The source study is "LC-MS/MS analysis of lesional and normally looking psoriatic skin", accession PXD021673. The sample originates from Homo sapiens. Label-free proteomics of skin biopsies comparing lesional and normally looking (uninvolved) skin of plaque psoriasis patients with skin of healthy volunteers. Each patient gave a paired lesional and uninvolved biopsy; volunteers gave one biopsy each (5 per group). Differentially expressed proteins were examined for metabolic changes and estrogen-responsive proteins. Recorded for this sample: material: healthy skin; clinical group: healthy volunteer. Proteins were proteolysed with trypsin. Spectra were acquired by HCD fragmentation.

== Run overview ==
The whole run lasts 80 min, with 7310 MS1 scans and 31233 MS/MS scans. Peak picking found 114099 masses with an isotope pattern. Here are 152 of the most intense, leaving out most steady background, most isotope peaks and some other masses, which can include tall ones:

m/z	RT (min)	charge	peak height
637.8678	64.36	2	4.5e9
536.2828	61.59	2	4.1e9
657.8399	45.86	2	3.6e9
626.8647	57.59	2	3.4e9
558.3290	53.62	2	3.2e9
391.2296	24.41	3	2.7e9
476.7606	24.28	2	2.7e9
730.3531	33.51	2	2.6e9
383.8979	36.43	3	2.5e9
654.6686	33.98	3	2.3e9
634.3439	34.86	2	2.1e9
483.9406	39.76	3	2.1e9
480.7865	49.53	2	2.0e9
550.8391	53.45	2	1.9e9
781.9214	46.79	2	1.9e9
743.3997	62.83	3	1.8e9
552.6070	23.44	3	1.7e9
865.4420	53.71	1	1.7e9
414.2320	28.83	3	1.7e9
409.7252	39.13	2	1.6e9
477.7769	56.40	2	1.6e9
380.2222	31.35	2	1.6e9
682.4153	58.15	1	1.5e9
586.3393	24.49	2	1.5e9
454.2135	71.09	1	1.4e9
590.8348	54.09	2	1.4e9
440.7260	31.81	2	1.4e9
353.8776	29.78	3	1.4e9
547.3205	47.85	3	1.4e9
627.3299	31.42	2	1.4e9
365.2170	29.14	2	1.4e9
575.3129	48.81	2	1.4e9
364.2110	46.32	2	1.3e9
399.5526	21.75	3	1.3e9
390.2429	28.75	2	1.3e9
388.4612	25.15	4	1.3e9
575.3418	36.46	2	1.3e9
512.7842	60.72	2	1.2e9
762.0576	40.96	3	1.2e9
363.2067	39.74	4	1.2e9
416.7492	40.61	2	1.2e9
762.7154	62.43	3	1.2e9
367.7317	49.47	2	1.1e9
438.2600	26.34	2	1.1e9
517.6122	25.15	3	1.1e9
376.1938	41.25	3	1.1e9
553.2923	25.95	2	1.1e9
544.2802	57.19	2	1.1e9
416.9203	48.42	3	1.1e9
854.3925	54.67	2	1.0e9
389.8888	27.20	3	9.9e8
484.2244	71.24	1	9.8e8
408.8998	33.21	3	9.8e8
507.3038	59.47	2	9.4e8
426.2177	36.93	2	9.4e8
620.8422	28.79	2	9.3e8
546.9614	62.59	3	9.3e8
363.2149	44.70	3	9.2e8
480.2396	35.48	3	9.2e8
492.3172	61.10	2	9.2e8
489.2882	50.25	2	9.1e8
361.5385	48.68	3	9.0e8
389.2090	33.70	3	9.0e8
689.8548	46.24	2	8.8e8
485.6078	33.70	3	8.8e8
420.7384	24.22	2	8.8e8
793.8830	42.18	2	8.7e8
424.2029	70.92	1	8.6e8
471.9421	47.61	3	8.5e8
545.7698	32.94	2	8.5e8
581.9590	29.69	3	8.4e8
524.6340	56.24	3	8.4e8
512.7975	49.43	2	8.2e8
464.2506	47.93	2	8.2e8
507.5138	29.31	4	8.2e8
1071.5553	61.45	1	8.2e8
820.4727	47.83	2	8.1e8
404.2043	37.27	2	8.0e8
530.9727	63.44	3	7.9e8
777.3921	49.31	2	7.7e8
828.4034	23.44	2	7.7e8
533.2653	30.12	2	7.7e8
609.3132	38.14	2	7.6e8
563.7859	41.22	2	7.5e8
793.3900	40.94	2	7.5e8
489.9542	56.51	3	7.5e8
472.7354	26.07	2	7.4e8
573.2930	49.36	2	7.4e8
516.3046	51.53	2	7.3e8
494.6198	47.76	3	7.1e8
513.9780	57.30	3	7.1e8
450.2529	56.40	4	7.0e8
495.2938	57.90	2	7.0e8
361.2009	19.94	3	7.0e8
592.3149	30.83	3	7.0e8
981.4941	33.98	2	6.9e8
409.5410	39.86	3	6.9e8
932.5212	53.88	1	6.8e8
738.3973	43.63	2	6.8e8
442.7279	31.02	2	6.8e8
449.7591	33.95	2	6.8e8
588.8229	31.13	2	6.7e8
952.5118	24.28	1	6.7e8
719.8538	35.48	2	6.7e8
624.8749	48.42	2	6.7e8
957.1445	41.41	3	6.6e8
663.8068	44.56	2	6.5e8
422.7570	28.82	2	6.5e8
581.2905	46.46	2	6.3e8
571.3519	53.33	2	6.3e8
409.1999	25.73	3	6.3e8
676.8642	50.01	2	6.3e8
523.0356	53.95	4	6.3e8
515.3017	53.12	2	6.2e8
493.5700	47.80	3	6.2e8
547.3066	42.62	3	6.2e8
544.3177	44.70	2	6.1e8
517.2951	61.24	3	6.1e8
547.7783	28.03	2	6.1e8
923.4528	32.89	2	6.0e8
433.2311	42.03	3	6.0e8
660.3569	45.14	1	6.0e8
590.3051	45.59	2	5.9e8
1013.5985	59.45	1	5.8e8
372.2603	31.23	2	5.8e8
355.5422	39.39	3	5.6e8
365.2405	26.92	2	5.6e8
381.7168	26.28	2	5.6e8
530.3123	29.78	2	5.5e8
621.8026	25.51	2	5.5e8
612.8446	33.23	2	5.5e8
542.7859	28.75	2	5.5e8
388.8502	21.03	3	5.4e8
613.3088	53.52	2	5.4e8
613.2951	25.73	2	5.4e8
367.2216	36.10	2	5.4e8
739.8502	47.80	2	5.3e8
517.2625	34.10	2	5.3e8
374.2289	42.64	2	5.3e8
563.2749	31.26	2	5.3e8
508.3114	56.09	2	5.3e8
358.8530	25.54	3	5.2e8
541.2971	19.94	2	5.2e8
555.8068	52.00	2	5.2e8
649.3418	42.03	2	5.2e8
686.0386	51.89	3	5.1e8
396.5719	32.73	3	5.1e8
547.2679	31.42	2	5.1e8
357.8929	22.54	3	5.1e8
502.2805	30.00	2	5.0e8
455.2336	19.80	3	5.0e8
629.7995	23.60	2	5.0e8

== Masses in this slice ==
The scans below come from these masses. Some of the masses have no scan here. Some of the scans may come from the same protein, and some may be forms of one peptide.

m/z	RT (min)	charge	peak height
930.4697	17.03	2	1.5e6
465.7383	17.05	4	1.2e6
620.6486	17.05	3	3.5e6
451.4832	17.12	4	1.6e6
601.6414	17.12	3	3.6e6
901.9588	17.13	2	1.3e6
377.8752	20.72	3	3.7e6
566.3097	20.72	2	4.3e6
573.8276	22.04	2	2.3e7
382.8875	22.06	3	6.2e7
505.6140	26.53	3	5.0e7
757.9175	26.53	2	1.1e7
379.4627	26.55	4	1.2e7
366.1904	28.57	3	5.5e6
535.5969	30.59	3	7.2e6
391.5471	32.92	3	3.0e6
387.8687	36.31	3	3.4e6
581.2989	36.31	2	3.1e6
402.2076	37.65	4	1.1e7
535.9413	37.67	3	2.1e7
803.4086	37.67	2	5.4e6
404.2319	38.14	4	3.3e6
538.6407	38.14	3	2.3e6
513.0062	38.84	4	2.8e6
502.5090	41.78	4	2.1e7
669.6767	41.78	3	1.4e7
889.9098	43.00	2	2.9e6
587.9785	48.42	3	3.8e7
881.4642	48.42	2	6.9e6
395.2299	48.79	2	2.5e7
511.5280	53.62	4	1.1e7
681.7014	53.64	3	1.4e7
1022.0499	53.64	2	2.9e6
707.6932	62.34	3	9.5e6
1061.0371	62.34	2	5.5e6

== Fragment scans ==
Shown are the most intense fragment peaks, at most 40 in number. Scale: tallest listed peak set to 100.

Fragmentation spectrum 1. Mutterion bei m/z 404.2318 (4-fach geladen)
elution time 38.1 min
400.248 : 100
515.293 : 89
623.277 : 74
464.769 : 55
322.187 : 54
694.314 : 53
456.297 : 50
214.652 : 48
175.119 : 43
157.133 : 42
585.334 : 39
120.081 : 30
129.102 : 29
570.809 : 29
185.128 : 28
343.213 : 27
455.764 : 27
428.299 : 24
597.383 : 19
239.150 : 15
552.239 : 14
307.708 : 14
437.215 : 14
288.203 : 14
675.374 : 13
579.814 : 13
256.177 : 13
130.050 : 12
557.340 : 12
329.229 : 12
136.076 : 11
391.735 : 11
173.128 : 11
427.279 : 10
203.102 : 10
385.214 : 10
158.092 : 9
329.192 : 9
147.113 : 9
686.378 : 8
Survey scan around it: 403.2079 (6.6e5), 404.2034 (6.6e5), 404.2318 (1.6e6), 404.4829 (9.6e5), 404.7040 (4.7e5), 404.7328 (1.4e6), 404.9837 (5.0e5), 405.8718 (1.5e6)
Likeliest peptide: VRSLETENAGLRLR, probability 0.99
What each peak is:
400.248 : 100 (y(7)(2+))
515.293 : 89 (y(9)(2+))
623.277 : 74 (unknown)
464.769 : 55 (y(8)(2+))
322.187 : 54 (unknown)
694.314 : 53 (unknown)
456.297 : 50 (b(4))
214.652 : 48 (unknown)
175.119 : 43 (y(1))
157.133 : 42 (unknown)
585.334 : 39 (b(5))
120.081 : 30 (b(2)-NH3(2+))
129.102 : 29 (unknown)
570.809 : 29 (y(10)-H2O(2+))
185.128 : 28 (unknown)
343.213 : 27 (unknown)
455.764 : 27 (y(8)-H2O(2+))
428.299 : 24 (a(4))
597.383 : 19 (y(5)-NH3)
239.150 : 15 (b(2)-NH3)
552.239 : 14 (unknown)
307.708 : 14 (y(5)(2+))
437.215 : 14 (unknown)
288.203 : 14 (y(2))
675.374 : 13 (unknown)
579.814 : 13 (y(10)(2+))
256.177 : 13 (b(2))
130.050 : 12 (unknown)
557.340 : 12 (a(5))
329.229 : 12 (unknown)
136.076 : 11 (unknown)
391.735 : 11 (y(7)-NH3(2+))
173.128 : 11 (unknown)
427.279 : 10 (y(3)-NH3)
203.102 : 10 (unknown)
385.214 : 10 (unknown)
158.092 : 9 (y(1)-NH3)
329.192 : 9 (unknown)
147.113 : 9 (unknown)
686.378 : 8 (b(6))

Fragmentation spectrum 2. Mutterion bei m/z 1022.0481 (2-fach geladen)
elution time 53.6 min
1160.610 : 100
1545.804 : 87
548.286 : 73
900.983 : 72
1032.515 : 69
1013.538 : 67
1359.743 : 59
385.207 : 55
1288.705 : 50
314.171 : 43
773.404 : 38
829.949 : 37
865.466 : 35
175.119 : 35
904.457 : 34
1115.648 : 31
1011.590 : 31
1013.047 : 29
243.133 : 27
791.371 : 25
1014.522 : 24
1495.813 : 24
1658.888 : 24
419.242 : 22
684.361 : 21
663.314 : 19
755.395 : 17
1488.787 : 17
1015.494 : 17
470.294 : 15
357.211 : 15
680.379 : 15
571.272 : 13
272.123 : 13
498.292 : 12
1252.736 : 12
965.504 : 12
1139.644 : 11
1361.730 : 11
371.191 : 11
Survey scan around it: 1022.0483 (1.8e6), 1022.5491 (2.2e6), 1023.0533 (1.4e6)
Likeliest peptide: LEAALGEAKKQLQDEMLR, probability 0.99
What each peak is:
1160.610 : 100 (y(9))
1545.804 : 87 (y(13))
548.286 : 73 (y(4))
900.983 : 72 (y(16)(2+))
1032.515 : 69 (y(8))
1013.538 : 67 (prec-NH3(2+))
1359.743 : 59 (y(11))
385.207 : 55 (b(4))
1288.705 : 50 (y(10))
314.171 : 43 (b(3))
773.404 : 38 (y(13)(2+))
829.949 : 37 (y(14)(2+))
865.466 : 35 (y(15)(2+))
175.119 : 35 (y(1))
904.457 : 34 (y(7))
1115.648 : 31 (unknown)
1011.590 : 31 (b(10))
1013.047 : 29 (prec-H2O(2+))
243.133 : 27 (b(2))
791.371 : 25 (y(6))
1014.522 : 24 (unknown)
1495.813 : 24 (b(14))
1658.888 : 24 (y(14))
419.242 : 22 (y(3))
684.361 : 21 (b(7))
663.314 : 19 (y(5))
755.395 : 17 (b(8))
1488.787 : 17 (y(12))
1015.494 : 17 (y(8)-NH3)
470.294 : 15 (a(5))
357.211 : 15 (a(4))
680.379 : 15 (y(11)(2+))
571.272 : 13 (unknown)
272.123 : 13 (int EAA)
498.292 : 12 (b(5))
1252.736 : 12 (b(12))
965.504 : 12 (y(17)(2+))
1139.644 : 11 (b(11))
1361.730 : 11 (unknown)
371.191 : 11 (int ALGE)

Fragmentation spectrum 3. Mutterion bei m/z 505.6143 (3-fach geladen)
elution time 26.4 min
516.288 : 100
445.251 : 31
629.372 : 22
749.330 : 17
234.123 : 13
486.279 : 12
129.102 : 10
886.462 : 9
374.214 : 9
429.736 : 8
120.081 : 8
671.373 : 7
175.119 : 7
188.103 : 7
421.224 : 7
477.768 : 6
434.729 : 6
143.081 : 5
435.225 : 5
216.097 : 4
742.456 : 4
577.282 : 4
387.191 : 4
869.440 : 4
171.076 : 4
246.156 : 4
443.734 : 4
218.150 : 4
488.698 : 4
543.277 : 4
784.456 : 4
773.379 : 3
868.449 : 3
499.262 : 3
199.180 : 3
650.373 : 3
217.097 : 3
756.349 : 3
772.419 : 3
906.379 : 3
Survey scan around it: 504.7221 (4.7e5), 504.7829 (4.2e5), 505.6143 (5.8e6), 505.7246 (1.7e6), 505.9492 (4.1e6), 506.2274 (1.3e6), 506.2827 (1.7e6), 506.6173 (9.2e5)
Likeliest peptide: NTKKEGDLIAAQAR, probability 0.99
What each peak is:
516.288 : 100 (y(5))
445.251 : 31 (y(4))
629.372 : 22 (y(6))
749.330 : 17 (unknown)
234.123 : 13 (unknown)
486.279 : 12 (unknown)
129.102 : 10 (unknown)
886.462 : 9 (b(8))
374.214 : 9 (y(3))
429.736 : 8 (unknown)
120.081 : 8 (unknown)
671.373 : 7 (unknown)
175.119 : 7 (y(1))
188.103 : 7 (a(2))
421.224 : 7 (unknown)
477.768 : 6 (unknown)
434.729 : 6 (b(8)-H2O(2+))
143.081 : 5 (int AA)
435.225 : 5 (b(8)-NH3(2+))
216.097 : 4 (b(2))
742.456 : 4 (y(7))
577.282 : 4 (unknown)
387.191 : 4 (b(7)(2+))
869.440 : 4 (b(8)-NH3)
171.076 : 4 (unknown)
246.156 : 4 (y(2))
443.734 : 4 (b(8)(2+))
218.150 : 4 (unknown)
488.698 : 4 (unknown)
543.277 : 4 (unknown)
784.456 : 4 (unknown)
773.379 : 3 (b(7))
868.449 : 3 (b(8)-H2O)
499.262 : 3 (y(5)-NH3)
199.180 : 3 (unknown)
650.373 : 3 (y(12)(2+))
217.097 : 3 (unknown)
756.349 : 3 (b(7)-NH3)
772.419 : 3 (unknown)
906.379 : 3 (unknown)

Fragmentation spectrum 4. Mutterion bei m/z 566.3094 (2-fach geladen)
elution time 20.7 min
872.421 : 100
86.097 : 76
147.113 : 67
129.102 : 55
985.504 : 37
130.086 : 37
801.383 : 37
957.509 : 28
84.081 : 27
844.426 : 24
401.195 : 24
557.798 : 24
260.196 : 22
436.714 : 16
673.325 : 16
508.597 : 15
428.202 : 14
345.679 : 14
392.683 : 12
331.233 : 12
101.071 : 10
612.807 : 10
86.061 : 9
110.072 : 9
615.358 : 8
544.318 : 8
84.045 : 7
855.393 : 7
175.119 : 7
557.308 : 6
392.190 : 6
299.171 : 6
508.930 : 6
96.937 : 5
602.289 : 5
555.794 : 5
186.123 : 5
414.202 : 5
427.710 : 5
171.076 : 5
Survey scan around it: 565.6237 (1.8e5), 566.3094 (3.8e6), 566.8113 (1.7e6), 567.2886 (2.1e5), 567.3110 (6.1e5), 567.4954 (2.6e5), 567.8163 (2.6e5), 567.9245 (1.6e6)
Likeliest peptide: NTRETAQAIK, probability 0.99
What each peak is:
872.421 : 100 (b(8))
86.097 : 76 (immonium L/I)
147.113 : 67 (y(1))
129.102 : 55 (y(1)-H2O)
985.504 : 37 (b(9))
130.086 : 37 (y(1)-NH3)
801.383 : 37 (b(7))
957.509 : 28 (a(9))
84.081 : 27 (immonium K-NH3)
844.426 : 24 (a(8))
401.195 : 24 (b(7)(2+))
557.798 : 24 (prec-NH3(2+))
260.196 : 22 (y(2))
436.714 : 16 (b(8)(2+))
673.325 : 16 (b(6))
508.597 : 15 (unknown)
428.202 : 14 (b(8)-NH3(2+))
345.679 : 14 (unknown)
392.683 : 12 (b(7)-NH3(2+))
331.233 : 12 (y(3))
101.071 : 10 (immonium Q)
612.807 : 10 (unknown)
86.061 : 9 (unknown)
110.072 : 9 (unknown)
615.358 : 8 (unknown)
544.318 : 8 (unknown)
84.045 : 7 (immonium E-H2O)
855.393 : 7 (b(8)-NH3)
175.119 : 7 (unknown)
557.308 : 6 (prec-H2O(2+))
392.190 : 6 (b(7)-H2O(2+))
299.171 : 6 (unknown)
508.930 : 6 (unknown)
96.937 : 5 (unknown)
602.289 : 5 (b(5))
555.794 : 5 (unknown)
186.123 : 5 (unknown)
414.202 : 5 (unknown)
427.710 : 5 (b(8)-H2O(2+))
171.076 : 5 (unknown)

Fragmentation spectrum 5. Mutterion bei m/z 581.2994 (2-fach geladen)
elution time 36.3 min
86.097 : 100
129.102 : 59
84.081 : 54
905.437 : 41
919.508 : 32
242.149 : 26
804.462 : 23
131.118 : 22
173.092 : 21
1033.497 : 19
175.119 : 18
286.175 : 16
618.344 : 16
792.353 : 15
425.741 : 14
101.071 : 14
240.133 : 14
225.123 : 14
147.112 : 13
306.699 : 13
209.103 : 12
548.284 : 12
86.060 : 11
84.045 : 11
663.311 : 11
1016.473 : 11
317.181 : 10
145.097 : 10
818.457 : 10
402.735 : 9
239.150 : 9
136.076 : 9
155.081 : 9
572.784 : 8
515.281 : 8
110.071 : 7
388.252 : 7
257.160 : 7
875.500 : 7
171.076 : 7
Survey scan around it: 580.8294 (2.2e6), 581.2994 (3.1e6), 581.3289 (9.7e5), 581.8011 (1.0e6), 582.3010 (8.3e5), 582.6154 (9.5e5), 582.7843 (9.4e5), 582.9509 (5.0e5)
Relative to scan 2, this peptide measures about 881.50 Da lighter. The peaks in common include that scan's y(1), y(4) and y(5).
Likeliest peptide: KQLQ[Deamidated]DEMLR, probability 0.99
What each peak is:
86.097 : 100 (immonium L/I)
129.102 : 59 (unknown)
84.081 : 54 (immonium K-NH3)
905.437 : 41 (y(7))
919.508 : 32 (unknown)
242.149 : 26 (unknown)
804.462 : 23 (unknown)
131.118 : 22 (unknown)
173.092 : 21 (unknown)
1033.497 : 19 (y(8))
175.119 : 18 (y(1))
286.175 : 16 (unknown)
618.344 : 16 (unknown)
792.353 : 15 (y(6))
425.741 : 14 (unknown)
101.071 : 14 (immonium Q)
240.133 : 14 (b(2)-NH3)
225.123 : 14 (unknown)
147.112 : 13 (unknown)
306.699 : 13 (unknown)
209.103 : 12 (unknown)
548.284 : 12 (y(4))
86.060 : 11 (unknown)
84.045 : 11 (immonium E-H2O)
663.311 : 11 (y(5))
1016.473 : 11 (y(8)-NH3)
317.181 : 10 (unknown)
145.097 : 10 (unknown)
818.457 : 10 (unknown)
402.735 : 9 (unknown)
239.150 : 9 (b(2)-H2O)
136.076 : 9 (unknown)
155.081 : 9 (unknown)
572.784 : 8 (prec-NH3(2+))
515.281 : 8 (unknown)
110.071 : 7 (unknown)
388.252 : 7 (unknown)
257.160 : 7 (b(2))
875.500 : 7 (unknown)
171.076 : 7 (unknown)

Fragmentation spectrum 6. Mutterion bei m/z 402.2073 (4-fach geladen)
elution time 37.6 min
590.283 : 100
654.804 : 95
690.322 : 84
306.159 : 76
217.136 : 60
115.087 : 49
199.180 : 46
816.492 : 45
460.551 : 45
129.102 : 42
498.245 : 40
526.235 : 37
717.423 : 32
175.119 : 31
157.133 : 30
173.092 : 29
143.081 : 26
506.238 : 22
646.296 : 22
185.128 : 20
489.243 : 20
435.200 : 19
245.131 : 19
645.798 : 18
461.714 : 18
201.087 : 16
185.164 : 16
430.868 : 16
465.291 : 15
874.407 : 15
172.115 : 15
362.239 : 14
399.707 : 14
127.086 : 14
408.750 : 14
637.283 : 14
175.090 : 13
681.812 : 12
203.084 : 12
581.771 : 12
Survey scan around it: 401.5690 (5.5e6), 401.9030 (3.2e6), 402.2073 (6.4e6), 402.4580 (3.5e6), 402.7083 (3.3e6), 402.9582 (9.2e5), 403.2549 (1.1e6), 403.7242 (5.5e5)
Likeliest peptide: LLAEKEREMAEMR, probability 0.99
What each peak is:
590.283 : 100 (y(9)(2+))
654.804 : 95 (y(10)(2+))
690.322 : 84 (y(11)(2+))
306.159 : 76 (y(2))
217.136 : 60 (unknown)
115.087 : 49 (unknown)
199.180 : 46 (a(2))
816.492 : 45 (unknown)
460.551 : 45 (y(11)(3+))
129.102 : 42 (unknown)
498.245 : 40 (y(12)(3+))
526.235 : 37 (y(8)(2+))
717.423 : 32 (unknown)
175.119 : 31 (y(1))
157.133 : 30 (int LA-CO)
173.092 : 29 (int AE-CO)
143.081 : 26 (unknown)
506.238 : 22 (y(4))
646.296 : 22 (y(10)-NH3(2+))
185.128 : 20 (int LA)
489.243 : 20 (unknown)
435.200 : 19 (y(3))
245.131 : 19 (unknown)
645.798 : 18 (y(10)-H2O(2+))
461.714 : 18 (y(7)(2+))
201.087 : 16 (int AE)
185.164 : 16 (unknown)
430.868 : 16 (unknown)
465.291 : 15 (unknown)
874.407 : 15 (unknown)
172.115 : 15 (unknown)
362.239 : 14 (unknown)
399.707 : 14 (unknown)
127.086 : 14 (unknown)
408.750 : 14 (unknown)
637.283 : 14 (y(5))
175.090 : 13 (int MA-CO)
681.812 : 12 (y(11)-NH3(2+))
203.084 : 12 (int MA)
581.771 : 12 (y(9)-NH3(2+))

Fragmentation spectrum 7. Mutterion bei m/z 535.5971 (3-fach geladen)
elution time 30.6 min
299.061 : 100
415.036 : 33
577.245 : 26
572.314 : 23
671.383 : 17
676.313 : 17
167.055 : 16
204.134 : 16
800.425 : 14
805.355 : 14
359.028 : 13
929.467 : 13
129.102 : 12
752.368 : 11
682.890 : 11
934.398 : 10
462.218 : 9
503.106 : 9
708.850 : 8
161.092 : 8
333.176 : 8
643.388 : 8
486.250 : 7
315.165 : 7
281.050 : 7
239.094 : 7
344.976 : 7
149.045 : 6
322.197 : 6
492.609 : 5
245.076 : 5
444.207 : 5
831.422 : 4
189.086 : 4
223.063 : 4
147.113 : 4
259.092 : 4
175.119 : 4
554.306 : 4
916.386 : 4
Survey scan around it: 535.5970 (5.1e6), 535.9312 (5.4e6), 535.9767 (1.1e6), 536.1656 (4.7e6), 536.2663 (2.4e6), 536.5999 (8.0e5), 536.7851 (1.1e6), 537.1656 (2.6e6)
Likeliest peptide: TSGRVAVEEVDEEGK, probability 0.99
What each peak is:
299.061 : 100 (unknown)
415.036 : 33 (unknown)
577.245 : 26 (y(5))
572.314 : 23 (b(6))
671.383 : 17 (b(7))
676.313 : 17 (y(6))
167.055 : 16 (unknown)
204.134 : 16 (y(2))
800.425 : 14 (b(8))
805.355 : 14 (y(7))
359.028 : 13 (unknown)
929.467 : 13 (b(9))
129.102 : 12 (y(1)-H2O)
752.368 : 11 (y(14)(2+))
682.890 : 11 (unknown)
934.398 : 10 (y(8))
462.218 : 9 (y(4))
503.106 : 9 (unknown)
708.850 : 8 (y(13)(2+))
161.092 : 8 (a(2))
333.176 : 8 (y(3))
643.388 : 8 (a(7))
486.250 : 7 (unknown)
315.165 : 7 (y(3)-H2O)
281.050 : 7 (unknown)
239.094 : 7 (unknown)
344.976 : 7 (unknown)
149.045 : 6 (unknown)
322.197 : 6 (unknown)
492.609 : 5 (unknown)
245.076 : 5 (int DE)
444.207 : 5 (y(4)-H2O)
831.422 : 4 (unknown)
189.086 : 4 (b(2))
223.063 : 4 (unknown)
147.113 : 4 (y(1))
259.092 : 4 (int EE)
175.119 : 4 (unknown)
554.306 : 4 (b(6)-H2O)
916.386 : 4 (y(8)-H2O)

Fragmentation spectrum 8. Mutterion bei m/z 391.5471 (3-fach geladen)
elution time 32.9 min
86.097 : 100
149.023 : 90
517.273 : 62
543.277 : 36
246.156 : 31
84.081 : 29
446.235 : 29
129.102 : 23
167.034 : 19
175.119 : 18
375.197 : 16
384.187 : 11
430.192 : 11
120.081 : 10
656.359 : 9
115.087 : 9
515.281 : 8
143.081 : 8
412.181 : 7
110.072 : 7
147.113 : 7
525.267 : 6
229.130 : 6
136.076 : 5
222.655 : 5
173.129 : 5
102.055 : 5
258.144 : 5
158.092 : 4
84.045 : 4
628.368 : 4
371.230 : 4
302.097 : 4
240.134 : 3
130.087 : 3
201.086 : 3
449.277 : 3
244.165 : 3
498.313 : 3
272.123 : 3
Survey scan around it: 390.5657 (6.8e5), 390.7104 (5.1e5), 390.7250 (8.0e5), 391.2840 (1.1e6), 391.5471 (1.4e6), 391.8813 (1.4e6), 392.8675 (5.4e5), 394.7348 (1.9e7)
Likeliest peptide: KEGDLIAAQ[Deamidated]AR, probability 0.99
What each peak is:
86.097 : 100 (immonium L/I)
149.023 : 90 (unknown)
517.273 : 62 (y(5))
543.277 : 36 (b(5))
246.156 : 31 (y(2))
84.081 : 29 (immonium K-NH3)
446.235 : 29 (y(4))
129.102 : 23 (unknown)
167.034 : 19 (unknown)
175.119 : 18 (y(1))
375.197 : 16 (y(3))
384.187 : 11 (unknown)
430.192 : 11 (b(4))
120.081 : 10 (unknown)
656.359 : 9 (b(6))
115.087 : 9 (int AA-CO)
515.281 : 8 (a(5))
143.081 : 8 (int AA)
412.181 : 7 (b(4)-H2O)
110.072 : 7 (unknown)
147.113 : 7 (unknown)
525.267 : 6 (b(5)-H2O)
229.130 : 6 (y(2)-NH3)
136.076 : 5 (unknown)
222.655 : 5 (unknown)
173.129 : 5 (unknown)
102.055 : 5 (immonium E)
258.144 : 5 (b(2))
158.092 : 4 (y(1)-NH3)
84.045 : 4 (immonium E-H2O)
628.368 : 4 (a(6))
371.230 : 4 (unknown)
302.097 : 4 (int EGD)
240.134 : 3 (b(2)-H2O)
130.087 : 3 (unknown)
201.086 : 3 (int AQ[Deamidated])
449.277 : 3 (unknown)
244.165 : 3 (unknown)
498.313 : 3 (unknown)
272.123 : 3 (int AAQ[Deamidated])

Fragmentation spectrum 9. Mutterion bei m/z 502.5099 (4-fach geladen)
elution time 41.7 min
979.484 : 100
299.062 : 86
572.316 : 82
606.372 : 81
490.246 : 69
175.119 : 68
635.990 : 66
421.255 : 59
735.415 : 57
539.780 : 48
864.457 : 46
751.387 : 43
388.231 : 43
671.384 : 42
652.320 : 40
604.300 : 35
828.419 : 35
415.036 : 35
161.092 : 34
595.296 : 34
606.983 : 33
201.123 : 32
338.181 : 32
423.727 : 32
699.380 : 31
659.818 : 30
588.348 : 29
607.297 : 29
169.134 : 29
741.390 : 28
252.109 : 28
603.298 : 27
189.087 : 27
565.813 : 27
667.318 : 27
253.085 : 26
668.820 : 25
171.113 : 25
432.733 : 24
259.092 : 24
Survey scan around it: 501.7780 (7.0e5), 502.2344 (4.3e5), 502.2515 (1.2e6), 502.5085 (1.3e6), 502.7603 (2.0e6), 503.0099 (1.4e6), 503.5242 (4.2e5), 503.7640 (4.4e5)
Relative to scan 7, this peptide measures about 402.24 Da heavier. Shared peaks include scan 7's b(2), b(6) and b(7). Shifted by that mass: that scan's y(2) to 606.372 (y(5) here), y(3) to 735.415 (y(6) here), y(4) to 864.457 (y(7) here), y(5) to 979.484 (y(8) here).
Likeliest peptide: TSGRVAVEEVDEEGKFVR, probability 0.99
What each peak is:
979.484 : 100 (y(8))
299.062 : 86 (unknown)
572.316 : 82 (b(6))
606.372 : 81 (y(5))
490.246 : 69 (y(8)(2+))
175.119 : 68 (y(1))
635.990 : 66 (y(17)(3+))
421.255 : 59 (y(3))
735.415 : 57 (y(6))
539.780 : 48 (y(9)(2+))
864.457 : 46 (y(7))
751.387 : 43 (unknown)
388.231 : 43 (unknown)
671.384 : 42 (b(7))
652.320 : 40 (unknown)
604.300 : 35 (y(10)(2+))
828.419 : 35 (unknown)
415.036 : 35 (unknown)
161.092 : 34 (a(2))
595.296 : 34 (y(10)-H2O(2+))
606.983 : 33 (y(16)(3+))
201.123 : 32 (unknown)
338.181 : 32 (unknown)
423.727 : 32 (y(7)-H2O(2+))
699.380 : 31 (unknown)
659.818 : 30 (y(11)-H2O(2+))
588.348 : 29 (unknown)
607.297 : 29 (unknown)
169.134 : 29 (unknown)
741.390 : 28 (unknown)
252.109 : 28 (unknown)
603.298 : 27 (unknown)
189.087 : 27 (b(2))
565.813 : 27 (unknown)
667.318 : 27 (unknown)
253.085 : 26 (unknown)
668.820 : 25 (y(11)(2+))
171.113 : 25 (int VA)
432.733 : 24 (y(7)(2+))
259.092 : 24 (int EE)

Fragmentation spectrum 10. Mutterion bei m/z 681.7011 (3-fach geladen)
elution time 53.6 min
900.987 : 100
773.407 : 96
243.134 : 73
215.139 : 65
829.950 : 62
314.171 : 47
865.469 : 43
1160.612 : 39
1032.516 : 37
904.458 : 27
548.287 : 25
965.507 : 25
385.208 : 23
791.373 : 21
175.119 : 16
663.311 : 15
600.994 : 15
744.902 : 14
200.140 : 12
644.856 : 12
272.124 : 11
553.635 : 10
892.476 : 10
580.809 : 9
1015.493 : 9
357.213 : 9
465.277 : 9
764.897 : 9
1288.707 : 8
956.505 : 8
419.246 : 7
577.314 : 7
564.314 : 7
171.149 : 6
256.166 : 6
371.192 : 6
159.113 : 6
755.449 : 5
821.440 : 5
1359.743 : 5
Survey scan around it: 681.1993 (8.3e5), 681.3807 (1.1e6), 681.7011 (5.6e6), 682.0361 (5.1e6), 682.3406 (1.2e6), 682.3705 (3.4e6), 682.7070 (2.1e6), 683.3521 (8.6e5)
The same neutral mass as scan 2, at another charge and at about the same time. The peaks in common include that scan's y(9), y(10), y(11), y(13)(2+), y(14)(2+), y(15)(2+), y(16)(2+) and y(17)(2+).
Likeliest peptide: LEAALGEAKKQLQDEMLR, probability 0.99
What each peak is:
900.987 : 100 (y(16)(2+))
773.407 : 96 (y(13)(2+))
243.134 : 73 (b(2))
215.139 : 65 (a(2))
829.950 : 62 (y(14)(2+))
314.171 : 47 (b(3))
865.469 : 43 (y(15)(2+))
1160.612 : 39 (y(9))
1032.516 : 37 (y(8))
904.458 : 27 (y(7))
548.287 : 25 (y(4))
965.507 : 25 (y(17)(2+))
385.208 : 23 (b(4))
791.373 : 21 (y(6))
175.119 : 16 (y(1))
663.311 : 15 (y(5))
600.994 : 15 (y(16)(3+))
744.902 : 14 (y(12)(2+))
200.140 : 12 (int AK)
644.856 : 12 (y(10)(2+))
272.124 : 11 (int EAA)
553.635 : 10 (unknown)
892.476 : 10 (y(16)-NH3(2+))
580.809 : 9 (y(9)(2+))
1015.493 : 9 (y(8)-NH3)
357.213 : 9 (a(4))
465.277 : 9 (unknown)
764.897 : 9 (y(13)-NH3(2+))
1288.707 : 8 (y(10))
956.505 : 8 (y(17)-H2O(2+))
419.246 : 7 (y(3))
577.314 : 7 (y(15)(3+))
564.314 : 7 (unknown)
171.149 : 6 (unknown)
256.166 : 6 (int AAL)
371.192 : 6 (int ALGE)
159.113 : 6 (unknown)
755.449 : 5 (unknown)
821.440 : 5 (y(14)-NH3(2+))
1359.743 : 5 (y(11))

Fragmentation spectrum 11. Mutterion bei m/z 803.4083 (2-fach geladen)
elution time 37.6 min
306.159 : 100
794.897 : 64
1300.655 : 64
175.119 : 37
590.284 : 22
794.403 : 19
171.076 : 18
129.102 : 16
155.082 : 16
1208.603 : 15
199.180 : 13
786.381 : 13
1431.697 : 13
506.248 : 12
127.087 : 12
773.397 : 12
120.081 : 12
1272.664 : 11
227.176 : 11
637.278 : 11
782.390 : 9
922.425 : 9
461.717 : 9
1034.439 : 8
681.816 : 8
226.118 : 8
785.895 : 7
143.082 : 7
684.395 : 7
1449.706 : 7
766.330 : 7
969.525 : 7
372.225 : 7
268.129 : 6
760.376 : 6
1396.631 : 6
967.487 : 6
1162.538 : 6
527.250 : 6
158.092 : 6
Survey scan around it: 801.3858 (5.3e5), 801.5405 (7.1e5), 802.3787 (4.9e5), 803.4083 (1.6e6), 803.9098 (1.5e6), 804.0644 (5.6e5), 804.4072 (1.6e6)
The same neutral mass as scan 6, in a different charge state and at about the same time. Recurring here: scan 6's y(1), y(2), y(5), y(7)(2+) and y(9)(2+).
Likeliest peptide: LLAEKEREMAEMR, probability 0.99
What each peak is:
306.159 : 100 (y(2))
794.897 : 64 (prec-NH3(2+))
1300.655 : 64 (b(11))
175.119 : 37 (y(1))
590.284 : 22 (y(9)(2+))
794.403 : 19 (prec-H2O(2+))
171.076 : 18 (unknown)
129.102 : 16 (unknown)
155.082 : 16 (unknown)
1208.603 : 15 (unknown)
199.180 : 13 (a(2))
786.381 : 13 (unknown)
1431.697 : 13 (b(12))
506.248 : 12 (unknown)
127.087 : 12 (unknown)
773.397 : 12 (unknown)
120.081 : 12 (unknown)
1272.664 : 11 (a(11))
227.176 : 11 (b(2))
637.278 : 11 (y(5))
782.390 : 9 (unknown)
922.425 : 9 (y(7))
461.717 : 9 (y(7)(2+))
1034.439 : 8 (y(8)-NH3)
681.816 : 8 (y(11)-NH3(2+))
226.118 : 8 (unknown)
785.895 : 7 (unknown)
143.082 : 7 (unknown)
684.395 : 7 (b(6))
1449.706 : 7 (unknown)
766.330 : 7 (y(6))
969.525 : 7 (unknown)
372.225 : 7 (unknown)
268.129 : 6 (unknown)
760.376 : 6 (unknown)
1396.631 : 6 (unknown)
967.487 : 6 (unknown)
1162.538 : 6 (y(9)-NH3)
527.250 : 6 (unknown)
158.092 : 6 (y(1)-NH3)

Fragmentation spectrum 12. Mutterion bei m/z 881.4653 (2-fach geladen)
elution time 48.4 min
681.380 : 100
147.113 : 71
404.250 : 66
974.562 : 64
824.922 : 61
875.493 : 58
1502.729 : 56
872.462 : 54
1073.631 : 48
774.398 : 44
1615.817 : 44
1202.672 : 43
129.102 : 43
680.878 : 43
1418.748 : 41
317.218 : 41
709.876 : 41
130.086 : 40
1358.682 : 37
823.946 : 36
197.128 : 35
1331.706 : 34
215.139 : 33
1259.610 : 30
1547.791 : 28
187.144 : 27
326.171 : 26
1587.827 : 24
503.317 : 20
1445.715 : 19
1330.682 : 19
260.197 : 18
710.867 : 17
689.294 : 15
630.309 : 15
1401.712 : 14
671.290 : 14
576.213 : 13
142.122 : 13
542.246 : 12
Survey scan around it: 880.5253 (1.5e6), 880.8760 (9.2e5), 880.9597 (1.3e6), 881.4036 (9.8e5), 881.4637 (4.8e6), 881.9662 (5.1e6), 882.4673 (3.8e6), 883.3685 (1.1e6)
Likeliest peptide: ITESEEVVSREVSGIK, probability 0.99
What each peak is:
681.380 : 100 (unknown)
147.113 : 71 (y(1))
404.250 : 66 (y(4))
974.562 : 64 (y(9))
824.922 : 61 (y(15)(2+))
875.493 : 58 (y(8))
1502.729 : 56 (b(14))
872.462 : 54 (prec-H2O(2+))
1073.631 : 48 (y(10))
774.398 : 44 (y(14)(2+))
1615.817 : 44 (b(15))
1202.672 : 43 (y(11))
129.102 : 43 (y(1)-H2O)
680.878 : 43 (unknown)
1418.748 : 41 (y(13))
317.218 : 41 (y(3))
709.876 : 41 (y(13)(2+))
130.086 : 40 (y(1)-NH3)
1358.682 : 37 (b(12))
823.946 : 36 (unknown)
197.128 : 35 (b(2)-H2O)
1331.706 : 34 (y(12))
215.139 : 33 (b(2))
1259.610 : 30 (b(11))
1547.791 : 28 (y(14))
187.144 : 27 (a(2))
326.171 : 26 (b(3)-H2O)
1587.827 : 24 (a(15))
503.317 : 20 (y(5))
1445.715 : 19 (b(13))
1330.682 : 19 (a(12))
260.197 : 18 (y(2))
710.867 : 17 (unknown)
689.294 : 15 (b(6))
630.309 : 15 (b(11)(2+))
1401.712 : 14 (y(13)-NH3)
671.290 : 14 (b(6)-H2O)
576.213 : 13 (unknown)
142.122 : 13 (unknown)
542.246 : 12 (b(5)-H2O)

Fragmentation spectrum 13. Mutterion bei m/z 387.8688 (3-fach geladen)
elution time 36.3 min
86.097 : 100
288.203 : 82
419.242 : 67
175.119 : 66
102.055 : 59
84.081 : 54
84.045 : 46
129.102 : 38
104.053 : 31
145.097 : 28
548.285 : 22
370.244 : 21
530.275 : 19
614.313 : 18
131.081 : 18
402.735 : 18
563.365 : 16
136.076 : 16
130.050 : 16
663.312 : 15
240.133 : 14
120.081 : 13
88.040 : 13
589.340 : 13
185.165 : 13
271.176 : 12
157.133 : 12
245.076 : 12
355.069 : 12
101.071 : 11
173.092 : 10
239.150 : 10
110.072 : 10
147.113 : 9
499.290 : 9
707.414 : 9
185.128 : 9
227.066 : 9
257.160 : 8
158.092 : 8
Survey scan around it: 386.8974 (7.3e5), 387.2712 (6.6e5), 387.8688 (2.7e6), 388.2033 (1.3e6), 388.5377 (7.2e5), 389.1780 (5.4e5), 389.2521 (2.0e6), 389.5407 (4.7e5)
The same neutral mass as scan 5, in a different charge state and at about the same time. Shared peaks include scan 5's b(2), y(1), y(4) and y(5).
Likeliest peptide: KQLQ[Deamidated]DEMLR, probability 0.99
What each peak is:
86.097 : 100 (immonium L/I)
288.203 : 82 (y(2))
419.242 : 67 (y(3))
175.119 : 66 (y(1))
102.055 : 59 (immonium E)
84.081 : 54 (immonium K-NH3)
84.045 : 46 (immonium E-H2O)
129.102 : 38 (unknown)
104.053 : 31 (immonium M)
145.097 : 28 (unknown)
548.285 : 22 (y(4))
370.244 : 21 (b(3))
530.275 : 19 (y(4)-H2O)
614.313 : 18 (b(5))
131.081 : 18 (unknown)
402.735 : 18 (unknown)
563.365 : 16 (unknown)
136.076 : 16 (unknown)
130.050 : 16 (unknown)
663.312 : 15 (y(5))
240.133 : 14 (b(2)-NH3)
120.081 : 13 (b(2)-H2O(2+))
88.040 : 13 (immonium D)
589.340 : 13 (unknown)
185.165 : 13 (unknown)
271.176 : 12 (y(2)-NH3)
157.133 : 12 (unknown)
245.076 : 12 (int Q[Deamidated]D)
355.069 : 12 (unknown)
101.071 : 11 (immonium Q)
173.092 : 10 (unknown)
239.150 : 10 (b(2)-H2O)
110.072 : 10 (unknown)
147.113 : 9 (unknown)
499.290 : 9 (b(4))
707.414 : 9 (unknown)
185.128 : 9 (unknown)
227.066 : 9 (unknown)
257.160 : 8 (b(2))
158.092 : 8 (y(1)-NH3)

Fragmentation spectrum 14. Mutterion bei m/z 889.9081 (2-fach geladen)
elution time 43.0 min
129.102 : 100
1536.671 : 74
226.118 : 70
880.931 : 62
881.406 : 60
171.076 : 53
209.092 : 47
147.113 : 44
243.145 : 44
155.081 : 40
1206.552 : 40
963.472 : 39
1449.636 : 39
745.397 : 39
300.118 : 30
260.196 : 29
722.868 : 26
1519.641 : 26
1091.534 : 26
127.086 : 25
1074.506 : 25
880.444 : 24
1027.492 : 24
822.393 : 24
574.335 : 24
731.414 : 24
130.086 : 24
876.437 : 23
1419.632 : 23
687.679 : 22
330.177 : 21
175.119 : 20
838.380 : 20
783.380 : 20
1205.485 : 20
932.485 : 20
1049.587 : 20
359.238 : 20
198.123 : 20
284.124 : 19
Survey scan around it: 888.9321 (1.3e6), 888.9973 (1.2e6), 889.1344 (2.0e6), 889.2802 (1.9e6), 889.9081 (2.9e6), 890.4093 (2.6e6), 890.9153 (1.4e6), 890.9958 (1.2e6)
Likeliest peptide: NKSNEDQSMGNWQIK, probability 0.99
What each peak is:
129.102 : 100 (y(1)-H2O)
1536.671 : 74 (y(13))
226.118 : 70 (b(2)-NH3)
880.931 : 62 (unknown)
881.406 : 60 (prec-NH3(2+))
171.076 : 53 (unknown)
209.092 : 47 (unknown)
147.113 : 44 (y(1))
243.145 : 44 (b(2))
155.081 : 40 (unknown)
1206.552 : 40 (y(10))
963.472 : 39 (y(8))
1449.636 : 39 (y(12))
745.397 : 39 (y(6))
300.118 : 30 (unknown)
260.196 : 29 (y(2))
722.868 : 26 (unknown)
1519.641 : 26 (unknown)
1091.534 : 26 (y(9))
127.086 : 25 (unknown)
1074.506 : 25 (y(9)-NH3)
880.444 : 24 (unknown)
1027.492 : 24 (unknown)
822.393 : 24 (unknown)
574.335 : 24 (y(4))
731.414 : 24 (unknown)
130.086 : 24 (y(1)-NH3)
876.437 : 23 (y(7))
1419.632 : 23 (unknown)
687.679 : 22 (unknown)
330.177 : 21 (b(3))
175.119 : 20 (unknown)
838.380 : 20 (unknown)
783.380 : 20 (unknown)
1205.485 : 20 (b(11))
932.485 : 20 (unknown)
1049.587 : 20 (unknown)
359.238 : 20 (unknown)
198.123 : 20 (unknown)
284.124 : 19 (unknown)

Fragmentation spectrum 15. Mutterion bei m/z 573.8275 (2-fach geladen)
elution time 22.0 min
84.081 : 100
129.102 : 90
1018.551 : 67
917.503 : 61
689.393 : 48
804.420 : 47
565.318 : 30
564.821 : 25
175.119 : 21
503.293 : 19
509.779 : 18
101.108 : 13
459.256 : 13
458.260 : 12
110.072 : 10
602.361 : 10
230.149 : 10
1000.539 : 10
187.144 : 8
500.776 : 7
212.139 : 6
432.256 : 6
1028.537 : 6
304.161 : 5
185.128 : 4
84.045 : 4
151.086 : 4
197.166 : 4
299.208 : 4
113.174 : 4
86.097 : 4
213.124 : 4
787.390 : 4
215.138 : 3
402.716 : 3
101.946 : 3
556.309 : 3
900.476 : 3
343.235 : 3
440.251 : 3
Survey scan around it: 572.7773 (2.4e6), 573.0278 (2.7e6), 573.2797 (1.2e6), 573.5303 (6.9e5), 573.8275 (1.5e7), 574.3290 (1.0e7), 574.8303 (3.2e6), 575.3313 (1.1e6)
Likeliest peptide: KTLDSVAKER, probability 0.99
What each peak is:
84.081 : 100 (immonium K-NH3)
129.102 : 90 (unknown)
1018.551 : 67 (y(9))
917.503 : 61 (y(8))
689.393 : 48 (y(6))
804.420 : 47 (y(7))
565.318 : 30 (prec-NH3(2+))
564.821 : 25 (prec-H2O(2+))
175.119 : 21 (y(1))
503.293 : 19 (y(4))
509.779 : 18 (y(9)(2+))
101.108 : 13 (a(1))
459.256 : 13 (y(8)(2+))
458.260 : 12 (b(4))
110.072 : 10 (unknown)
602.361 : 10 (y(5))
230.149 : 10 (b(2))
1000.539 : 10 (y(9)-H2O)
187.144 : 8 (int TL-CO)
500.776 : 7 (y(9)-H2O(2+))
212.139 : 6 (b(2)-H2O)
432.256 : 6 (y(3))
1028.537 : 6 (unknown)
304.161 : 5 (y(2))
185.128 : 4 (unknown)
84.045 : 4 (immonium E-H2O)
151.086 : 4 (unknown)
197.166 : 4 (unknown)
299.208 : 4 (int VAK)
113.174 : 4 (unknown)
86.097 : 4 (immonium L/I)
213.124 : 4 (b(2)-NH3)
787.390 : 4 (y(7)-NH3)
215.138 : 3 (int TL)
402.716 : 3 (y(7)(2+))
101.946 : 3 (unknown)
556.309 : 3 (unknown)
900.476 : 3 (y(8)-NH3)
343.235 : 3 (b(3))
440.251 : 3 (b(4)-H2O)

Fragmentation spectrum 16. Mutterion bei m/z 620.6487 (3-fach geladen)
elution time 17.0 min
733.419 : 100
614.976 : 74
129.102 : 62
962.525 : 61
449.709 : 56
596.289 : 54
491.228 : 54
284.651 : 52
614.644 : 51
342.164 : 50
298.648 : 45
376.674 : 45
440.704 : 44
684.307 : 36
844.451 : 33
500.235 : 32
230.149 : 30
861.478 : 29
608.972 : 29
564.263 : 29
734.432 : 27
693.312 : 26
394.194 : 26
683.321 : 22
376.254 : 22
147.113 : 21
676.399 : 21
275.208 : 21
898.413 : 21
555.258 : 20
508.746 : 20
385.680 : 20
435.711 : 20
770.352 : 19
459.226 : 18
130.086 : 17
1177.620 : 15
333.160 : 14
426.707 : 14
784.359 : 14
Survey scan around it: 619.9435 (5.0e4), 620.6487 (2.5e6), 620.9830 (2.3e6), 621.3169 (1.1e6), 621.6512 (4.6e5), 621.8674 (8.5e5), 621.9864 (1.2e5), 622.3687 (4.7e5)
Likeliest peptide: GRASSHSSQTQGGGSVTKK, probability 0.99
What each peak is:
733.419 : 100 (y(8))
614.976 : 74 (prec-NH3(3+))
129.102 : 62 (y(1)-H2O)
962.525 : 61 (y(10))
449.709 : 56 (b(9)(2+))
596.289 : 54 (b(6))
491.228 : 54 (b(10)-H2O(2+))
284.651 : 52 (unknown)
614.644 : 51 (prec-H2O(3+))
342.164 : 50 (b(7)(2+))
298.648 : 45 (b(6)(2+))
376.674 : 45 (b(8)-H2O(2+))
440.704 : 44 (b(9)-H2O(2+))
684.307 : 36 (b(15)-H2O(2+))
844.451 : 33 (y(9)-NH3)
500.235 : 32 (b(10)(2+))
230.149 : 30 (int TK)
861.478 : 29 (y(9))
608.972 : 29 (unknown)
564.263 : 29 (b(11)(2+))
734.432 : 27 (unknown)
693.312 : 26 (b(15)(2+))
394.194 : 26 (unknown)
683.321 : 22 (b(7))
376.254 : 22 (y(3))
147.113 : 21 (y(1))
676.399 : 21 (y(7))
275.208 : 21 (y(2))
898.413 : 21 (b(9))
555.258 : 20 (b(11)-H2O(2+))
508.746 : 20 (unknown)
385.680 : 20 (b(8)(2+))
435.711 : 20 (unknown)
770.352 : 19 (b(8))
459.226 : 18 (b(5))
130.086 : 17 (y(1)-NH3)
1177.620 : 15 (y(12))
333.160 : 14 (b(7)-H2O(2+))
426.707 : 14 (unknown)
784.359 : 14 (b(17)-H2O(2+))

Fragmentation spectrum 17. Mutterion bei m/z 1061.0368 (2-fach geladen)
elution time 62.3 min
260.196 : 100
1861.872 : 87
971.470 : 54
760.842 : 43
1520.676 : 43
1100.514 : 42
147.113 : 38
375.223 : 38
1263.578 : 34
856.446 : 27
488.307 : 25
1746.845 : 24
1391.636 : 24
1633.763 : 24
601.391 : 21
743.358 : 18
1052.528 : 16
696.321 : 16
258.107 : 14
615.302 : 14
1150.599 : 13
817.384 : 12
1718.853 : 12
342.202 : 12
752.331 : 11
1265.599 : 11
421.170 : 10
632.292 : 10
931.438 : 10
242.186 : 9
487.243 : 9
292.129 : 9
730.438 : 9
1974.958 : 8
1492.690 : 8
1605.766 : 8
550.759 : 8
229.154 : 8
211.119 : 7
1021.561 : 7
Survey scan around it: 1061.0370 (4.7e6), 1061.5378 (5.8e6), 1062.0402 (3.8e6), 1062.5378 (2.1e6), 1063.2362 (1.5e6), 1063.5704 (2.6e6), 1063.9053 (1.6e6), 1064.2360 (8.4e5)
Likeliest peptide: ARMQQQLDEYQELLDIK, probability 0.99
What each peak is:
260.196 : 100 (y(2))
1861.872 : 87 (b(15))
971.470 : 54 (b(8))
760.842 : 43 (b(12)(2+))
1520.676 : 43 (b(12))
1100.514 : 42 (b(9))
147.113 : 38 (y(1))
375.223 : 38 (y(3))
1263.578 : 34 (b(10))
856.446 : 27 (b(7))
488.307 : 25 (y(4))
1746.845 : 24 (b(14))
1391.636 : 24 (b(11))
1633.763 : 24 (b(13))
601.391 : 21 (y(5))
743.358 : 18 (b(6))
1052.528 : 16 (prec-NH3(2+))
696.321 : 16 (b(11)(2+))
258.107 : 14 (int QE)
615.302 : 14 (b(5))
1150.599 : 13 (y(9))
817.384 : 12 (b(13)(2+))
1718.853 : 12 (a(14))
342.202 : 12 (int LLD)
752.331 : 11 (b(12)-NH3(2+))
1265.599 : 11 (unknown)
421.170 : 10 (int EYQ)
632.292 : 10 (b(10)(2+))
931.438 : 10 (b(15)(2+))
242.186 : 9 (y(2)-H2O)
487.243 : 9 (b(4))
292.129 : 9 (int YQ)
730.438 : 9 (y(6))
1974.958 : 8 (b(16))
1492.690 : 8 (a(12))
1605.766 : 8 (a(13))
550.759 : 8 (b(9)(2+))
229.154 : 8 (unknown)
211.119 : 7 (b(2)-NH3)
1021.561 : 7 (y(8))

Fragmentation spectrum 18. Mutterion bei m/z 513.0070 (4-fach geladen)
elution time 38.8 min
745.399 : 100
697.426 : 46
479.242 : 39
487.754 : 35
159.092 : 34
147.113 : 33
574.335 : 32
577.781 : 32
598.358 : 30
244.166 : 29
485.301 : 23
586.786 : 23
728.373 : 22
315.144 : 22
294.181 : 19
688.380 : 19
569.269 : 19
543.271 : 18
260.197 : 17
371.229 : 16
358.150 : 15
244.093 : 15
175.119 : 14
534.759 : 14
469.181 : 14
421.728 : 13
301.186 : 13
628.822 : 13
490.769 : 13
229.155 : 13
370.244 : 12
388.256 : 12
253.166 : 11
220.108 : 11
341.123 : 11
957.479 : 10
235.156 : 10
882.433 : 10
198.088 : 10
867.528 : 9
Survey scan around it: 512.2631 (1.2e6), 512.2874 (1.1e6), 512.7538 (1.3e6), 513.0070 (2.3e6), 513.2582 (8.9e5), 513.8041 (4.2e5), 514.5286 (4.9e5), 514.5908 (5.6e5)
Likeliest peptide: LRNKSNEDQSMGNWQIK picked at isotope +1, probability 0.99
What each peak is:
745.399 : 100 (y(6))
697.426 : 46 (unknown)
479.242 : 39 (b(8)(2+))
487.754 : 35 (unknown)
159.092 : 34 (immonium W)
147.113 : 33 (y(1))
574.335 : 32 (y(4))
577.781 : 32 (b(10)-H2O(2+))
598.358 : 30 (unknown)
244.166 : 29 (unknown)
485.301 : 23 (unknown)
586.786 : 23 (b(10)(2+))
728.373 : 22 (y(6)-NH3)
315.144 : 22 (int WQ)
294.181 : 19 (unknown)
688.380 : 19 (y(5))
569.269 : 19 (unknown)
543.271 : 18 (b(9)(2+))
260.197 : 17 (y(2))
371.229 : 16 (y(3)-NH3)
358.150 : 15 (int GNW)
244.093 : 15 (int NE)
175.119 : 14 (unknown)
534.759 : 14 (b(9)-NH3(2+))
469.181 : 14 (unknown)
421.728 : 13 (b(7)(2+))
301.186 : 13 (unknown)
628.822 : 13 (unknown)
490.769 : 13 (unknown)
229.155 : 13 (unknown)
370.244 : 12 (y(3)-H2O)
388.256 : 12 (y(3))
253.166 : 11 (b(2)-NH3)
220.108 : 11 (unknown)
341.123 : 11 (unknown)
957.479 : 10 (b(8))
235.156 : 10 (unknown)
882.433 : 10 (unknown)
198.088 : 10 (unknown)
867.528 : 9 (unknown)

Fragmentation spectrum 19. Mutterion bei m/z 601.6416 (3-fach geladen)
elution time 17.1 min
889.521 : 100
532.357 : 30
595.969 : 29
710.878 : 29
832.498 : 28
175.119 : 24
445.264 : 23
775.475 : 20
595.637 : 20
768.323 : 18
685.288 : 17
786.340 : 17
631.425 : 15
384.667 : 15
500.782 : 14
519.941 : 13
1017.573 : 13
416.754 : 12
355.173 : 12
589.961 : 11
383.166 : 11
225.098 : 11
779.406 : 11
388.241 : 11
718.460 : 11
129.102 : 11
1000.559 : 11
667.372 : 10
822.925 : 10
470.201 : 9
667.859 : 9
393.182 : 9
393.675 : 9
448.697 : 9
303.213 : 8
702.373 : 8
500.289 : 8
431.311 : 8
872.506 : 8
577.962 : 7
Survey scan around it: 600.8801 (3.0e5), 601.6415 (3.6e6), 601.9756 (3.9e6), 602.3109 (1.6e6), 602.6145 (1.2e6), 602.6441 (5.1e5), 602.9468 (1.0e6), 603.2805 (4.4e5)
Likeliest peptide: ASSHSSQTQGGGSVTKKR, probability 0.99
What each peak is:
889.521 : 100 (y(9))
532.357 : 30 (y(4))
595.969 : 29 (prec-NH3(3+))
710.878 : 29 (y(14)(2+))
832.498 : 28 (y(8))
175.119 : 24 (y(1))
445.264 : 23 (y(9)(2+))
775.475 : 20 (y(7))
595.637 : 20 (prec-H2O(3+))
768.323 : 18 (b(8)-H2O)
685.288 : 17 (b(7))
786.340 : 17 (b(8))
631.425 : 15 (y(5))
384.667 : 15 (b(8)-H2O(2+))
500.782 : 14 (y(10)-NH3(2+))
519.941 : 13 (y(15)(3+))
1017.573 : 13 (y(10))
416.754 : 12 (y(8)(2+))
355.173 : 12 (a(4))
589.961 : 11 (unknown)
383.166 : 11 (b(4))
225.098 : 11 (int SH)
779.406 : 11 (y(15)(2+))
388.241 : 11 (y(7)(2+))
718.460 : 11 (y(6))
129.102 : 11 (unknown)
1000.559 : 11 (y(10)-NH3)
667.372 : 10 (y(13)(2+))
822.925 : 10 (y(16)(2+))
470.201 : 9 (b(5))
667.859 : 9 (unknown)
393.182 : 9 (unknown)
393.675 : 9 (b(8)(2+))
448.697 : 9 (b(9)-H2O(2+))
303.213 : 8 (y(2))
702.373 : 8 (y(14)-NH3(2+))
500.289 : 8 (y(10)-H2O(2+))
431.311 : 8 (y(3))
872.506 : 8 (y(9)-NH3)
577.962 : 7 (y(17)(3+))

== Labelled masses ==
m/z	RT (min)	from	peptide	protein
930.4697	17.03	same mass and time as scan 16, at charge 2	GRASSHSSQTQGGGSVTKK	LMNA
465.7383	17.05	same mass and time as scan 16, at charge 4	GRASSHSSQTQGGGSVTKK	LMNA
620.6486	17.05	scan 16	GRASSHSSQTQGGGSVTKK	LMNA
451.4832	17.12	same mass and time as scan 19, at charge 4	ASSHSSQTQGGGSVTKKR	LMNA
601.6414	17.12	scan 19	ASSHSSQTQGGGSVTKKR	LMNA
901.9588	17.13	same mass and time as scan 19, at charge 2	ASSHSSQTQGGGSVTKKR	LMNA
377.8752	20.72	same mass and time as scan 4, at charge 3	NTRETAQAIK	RPL17
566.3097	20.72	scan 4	NTRETAQAIK	RPL17
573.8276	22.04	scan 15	KTLDSVAKER	LMNA
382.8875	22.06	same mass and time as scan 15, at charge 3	KTLDSVAKER	LMNA
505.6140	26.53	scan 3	NTKKEGDLIAAQAR	LMNA
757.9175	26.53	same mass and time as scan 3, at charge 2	NTKKEGDLIAAQAR	LMNA
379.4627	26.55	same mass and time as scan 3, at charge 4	NTKKEGDLIAAQAR	LMNA
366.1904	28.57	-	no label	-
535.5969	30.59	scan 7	TSGRVAVEEVDEEGK	LMNA
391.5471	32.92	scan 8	KEGDLIAAQ[Deamidated]AR	LMNA
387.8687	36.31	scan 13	KQLQ[Deamidated]DEMLR	LMNA
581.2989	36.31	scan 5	KQLQ[Deamidated]DEMLR	LMNA
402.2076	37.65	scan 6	LLAEKEREMAEMR	LMNA
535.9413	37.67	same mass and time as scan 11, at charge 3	LLAEKEREMAEMR	LMNA
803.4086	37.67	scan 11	LLAEKEREMAEMR	LMNA
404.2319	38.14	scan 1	VRSLETENAGLRLR	LMNA
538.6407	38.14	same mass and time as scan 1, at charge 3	VRSLETENAGLRLR	LMNA
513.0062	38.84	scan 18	LRNKSNEDQSMGNWQIK picked at isotope +1	LMNA
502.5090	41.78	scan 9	TSGRVAVEEVDEEGKFVR	LMNA
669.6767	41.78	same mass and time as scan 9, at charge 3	TSGRVAVEEVDEEGKFVR	LMNA
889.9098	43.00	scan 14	NKSNEDQSMGNWQIK	LMNA
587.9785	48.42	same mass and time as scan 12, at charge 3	ITESEEVVSREVSGIK	LMNA
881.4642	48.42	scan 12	ITESEEVVSREVSGIK	LMNA
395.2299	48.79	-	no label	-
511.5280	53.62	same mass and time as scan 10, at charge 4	LEAALGEAKKQLQDEMLR	LMNA
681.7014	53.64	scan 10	LEAALGEAKKQLQDEMLR	LMNA
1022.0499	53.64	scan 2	LEAALGEAKKQLQDEMLR	LMNA
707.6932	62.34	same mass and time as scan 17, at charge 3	ARMQQQLDEYQELLDIK	LMNA
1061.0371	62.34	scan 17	ARMQQQLDEYQELLDIK	LMNA

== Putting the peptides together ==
- Scans 1, 2, 3, 5, 6, 7, 8, 9, 10, 11, 12, 13, 14, 15, 16, 17, 18 and 19: 15 peptides of Prelamin-A/C (LMNA, P02545). These scans cover residues 49-78, 90-99, 120-133, 172-189, 337-366, 400-419 and 436-470 of its 664 residues.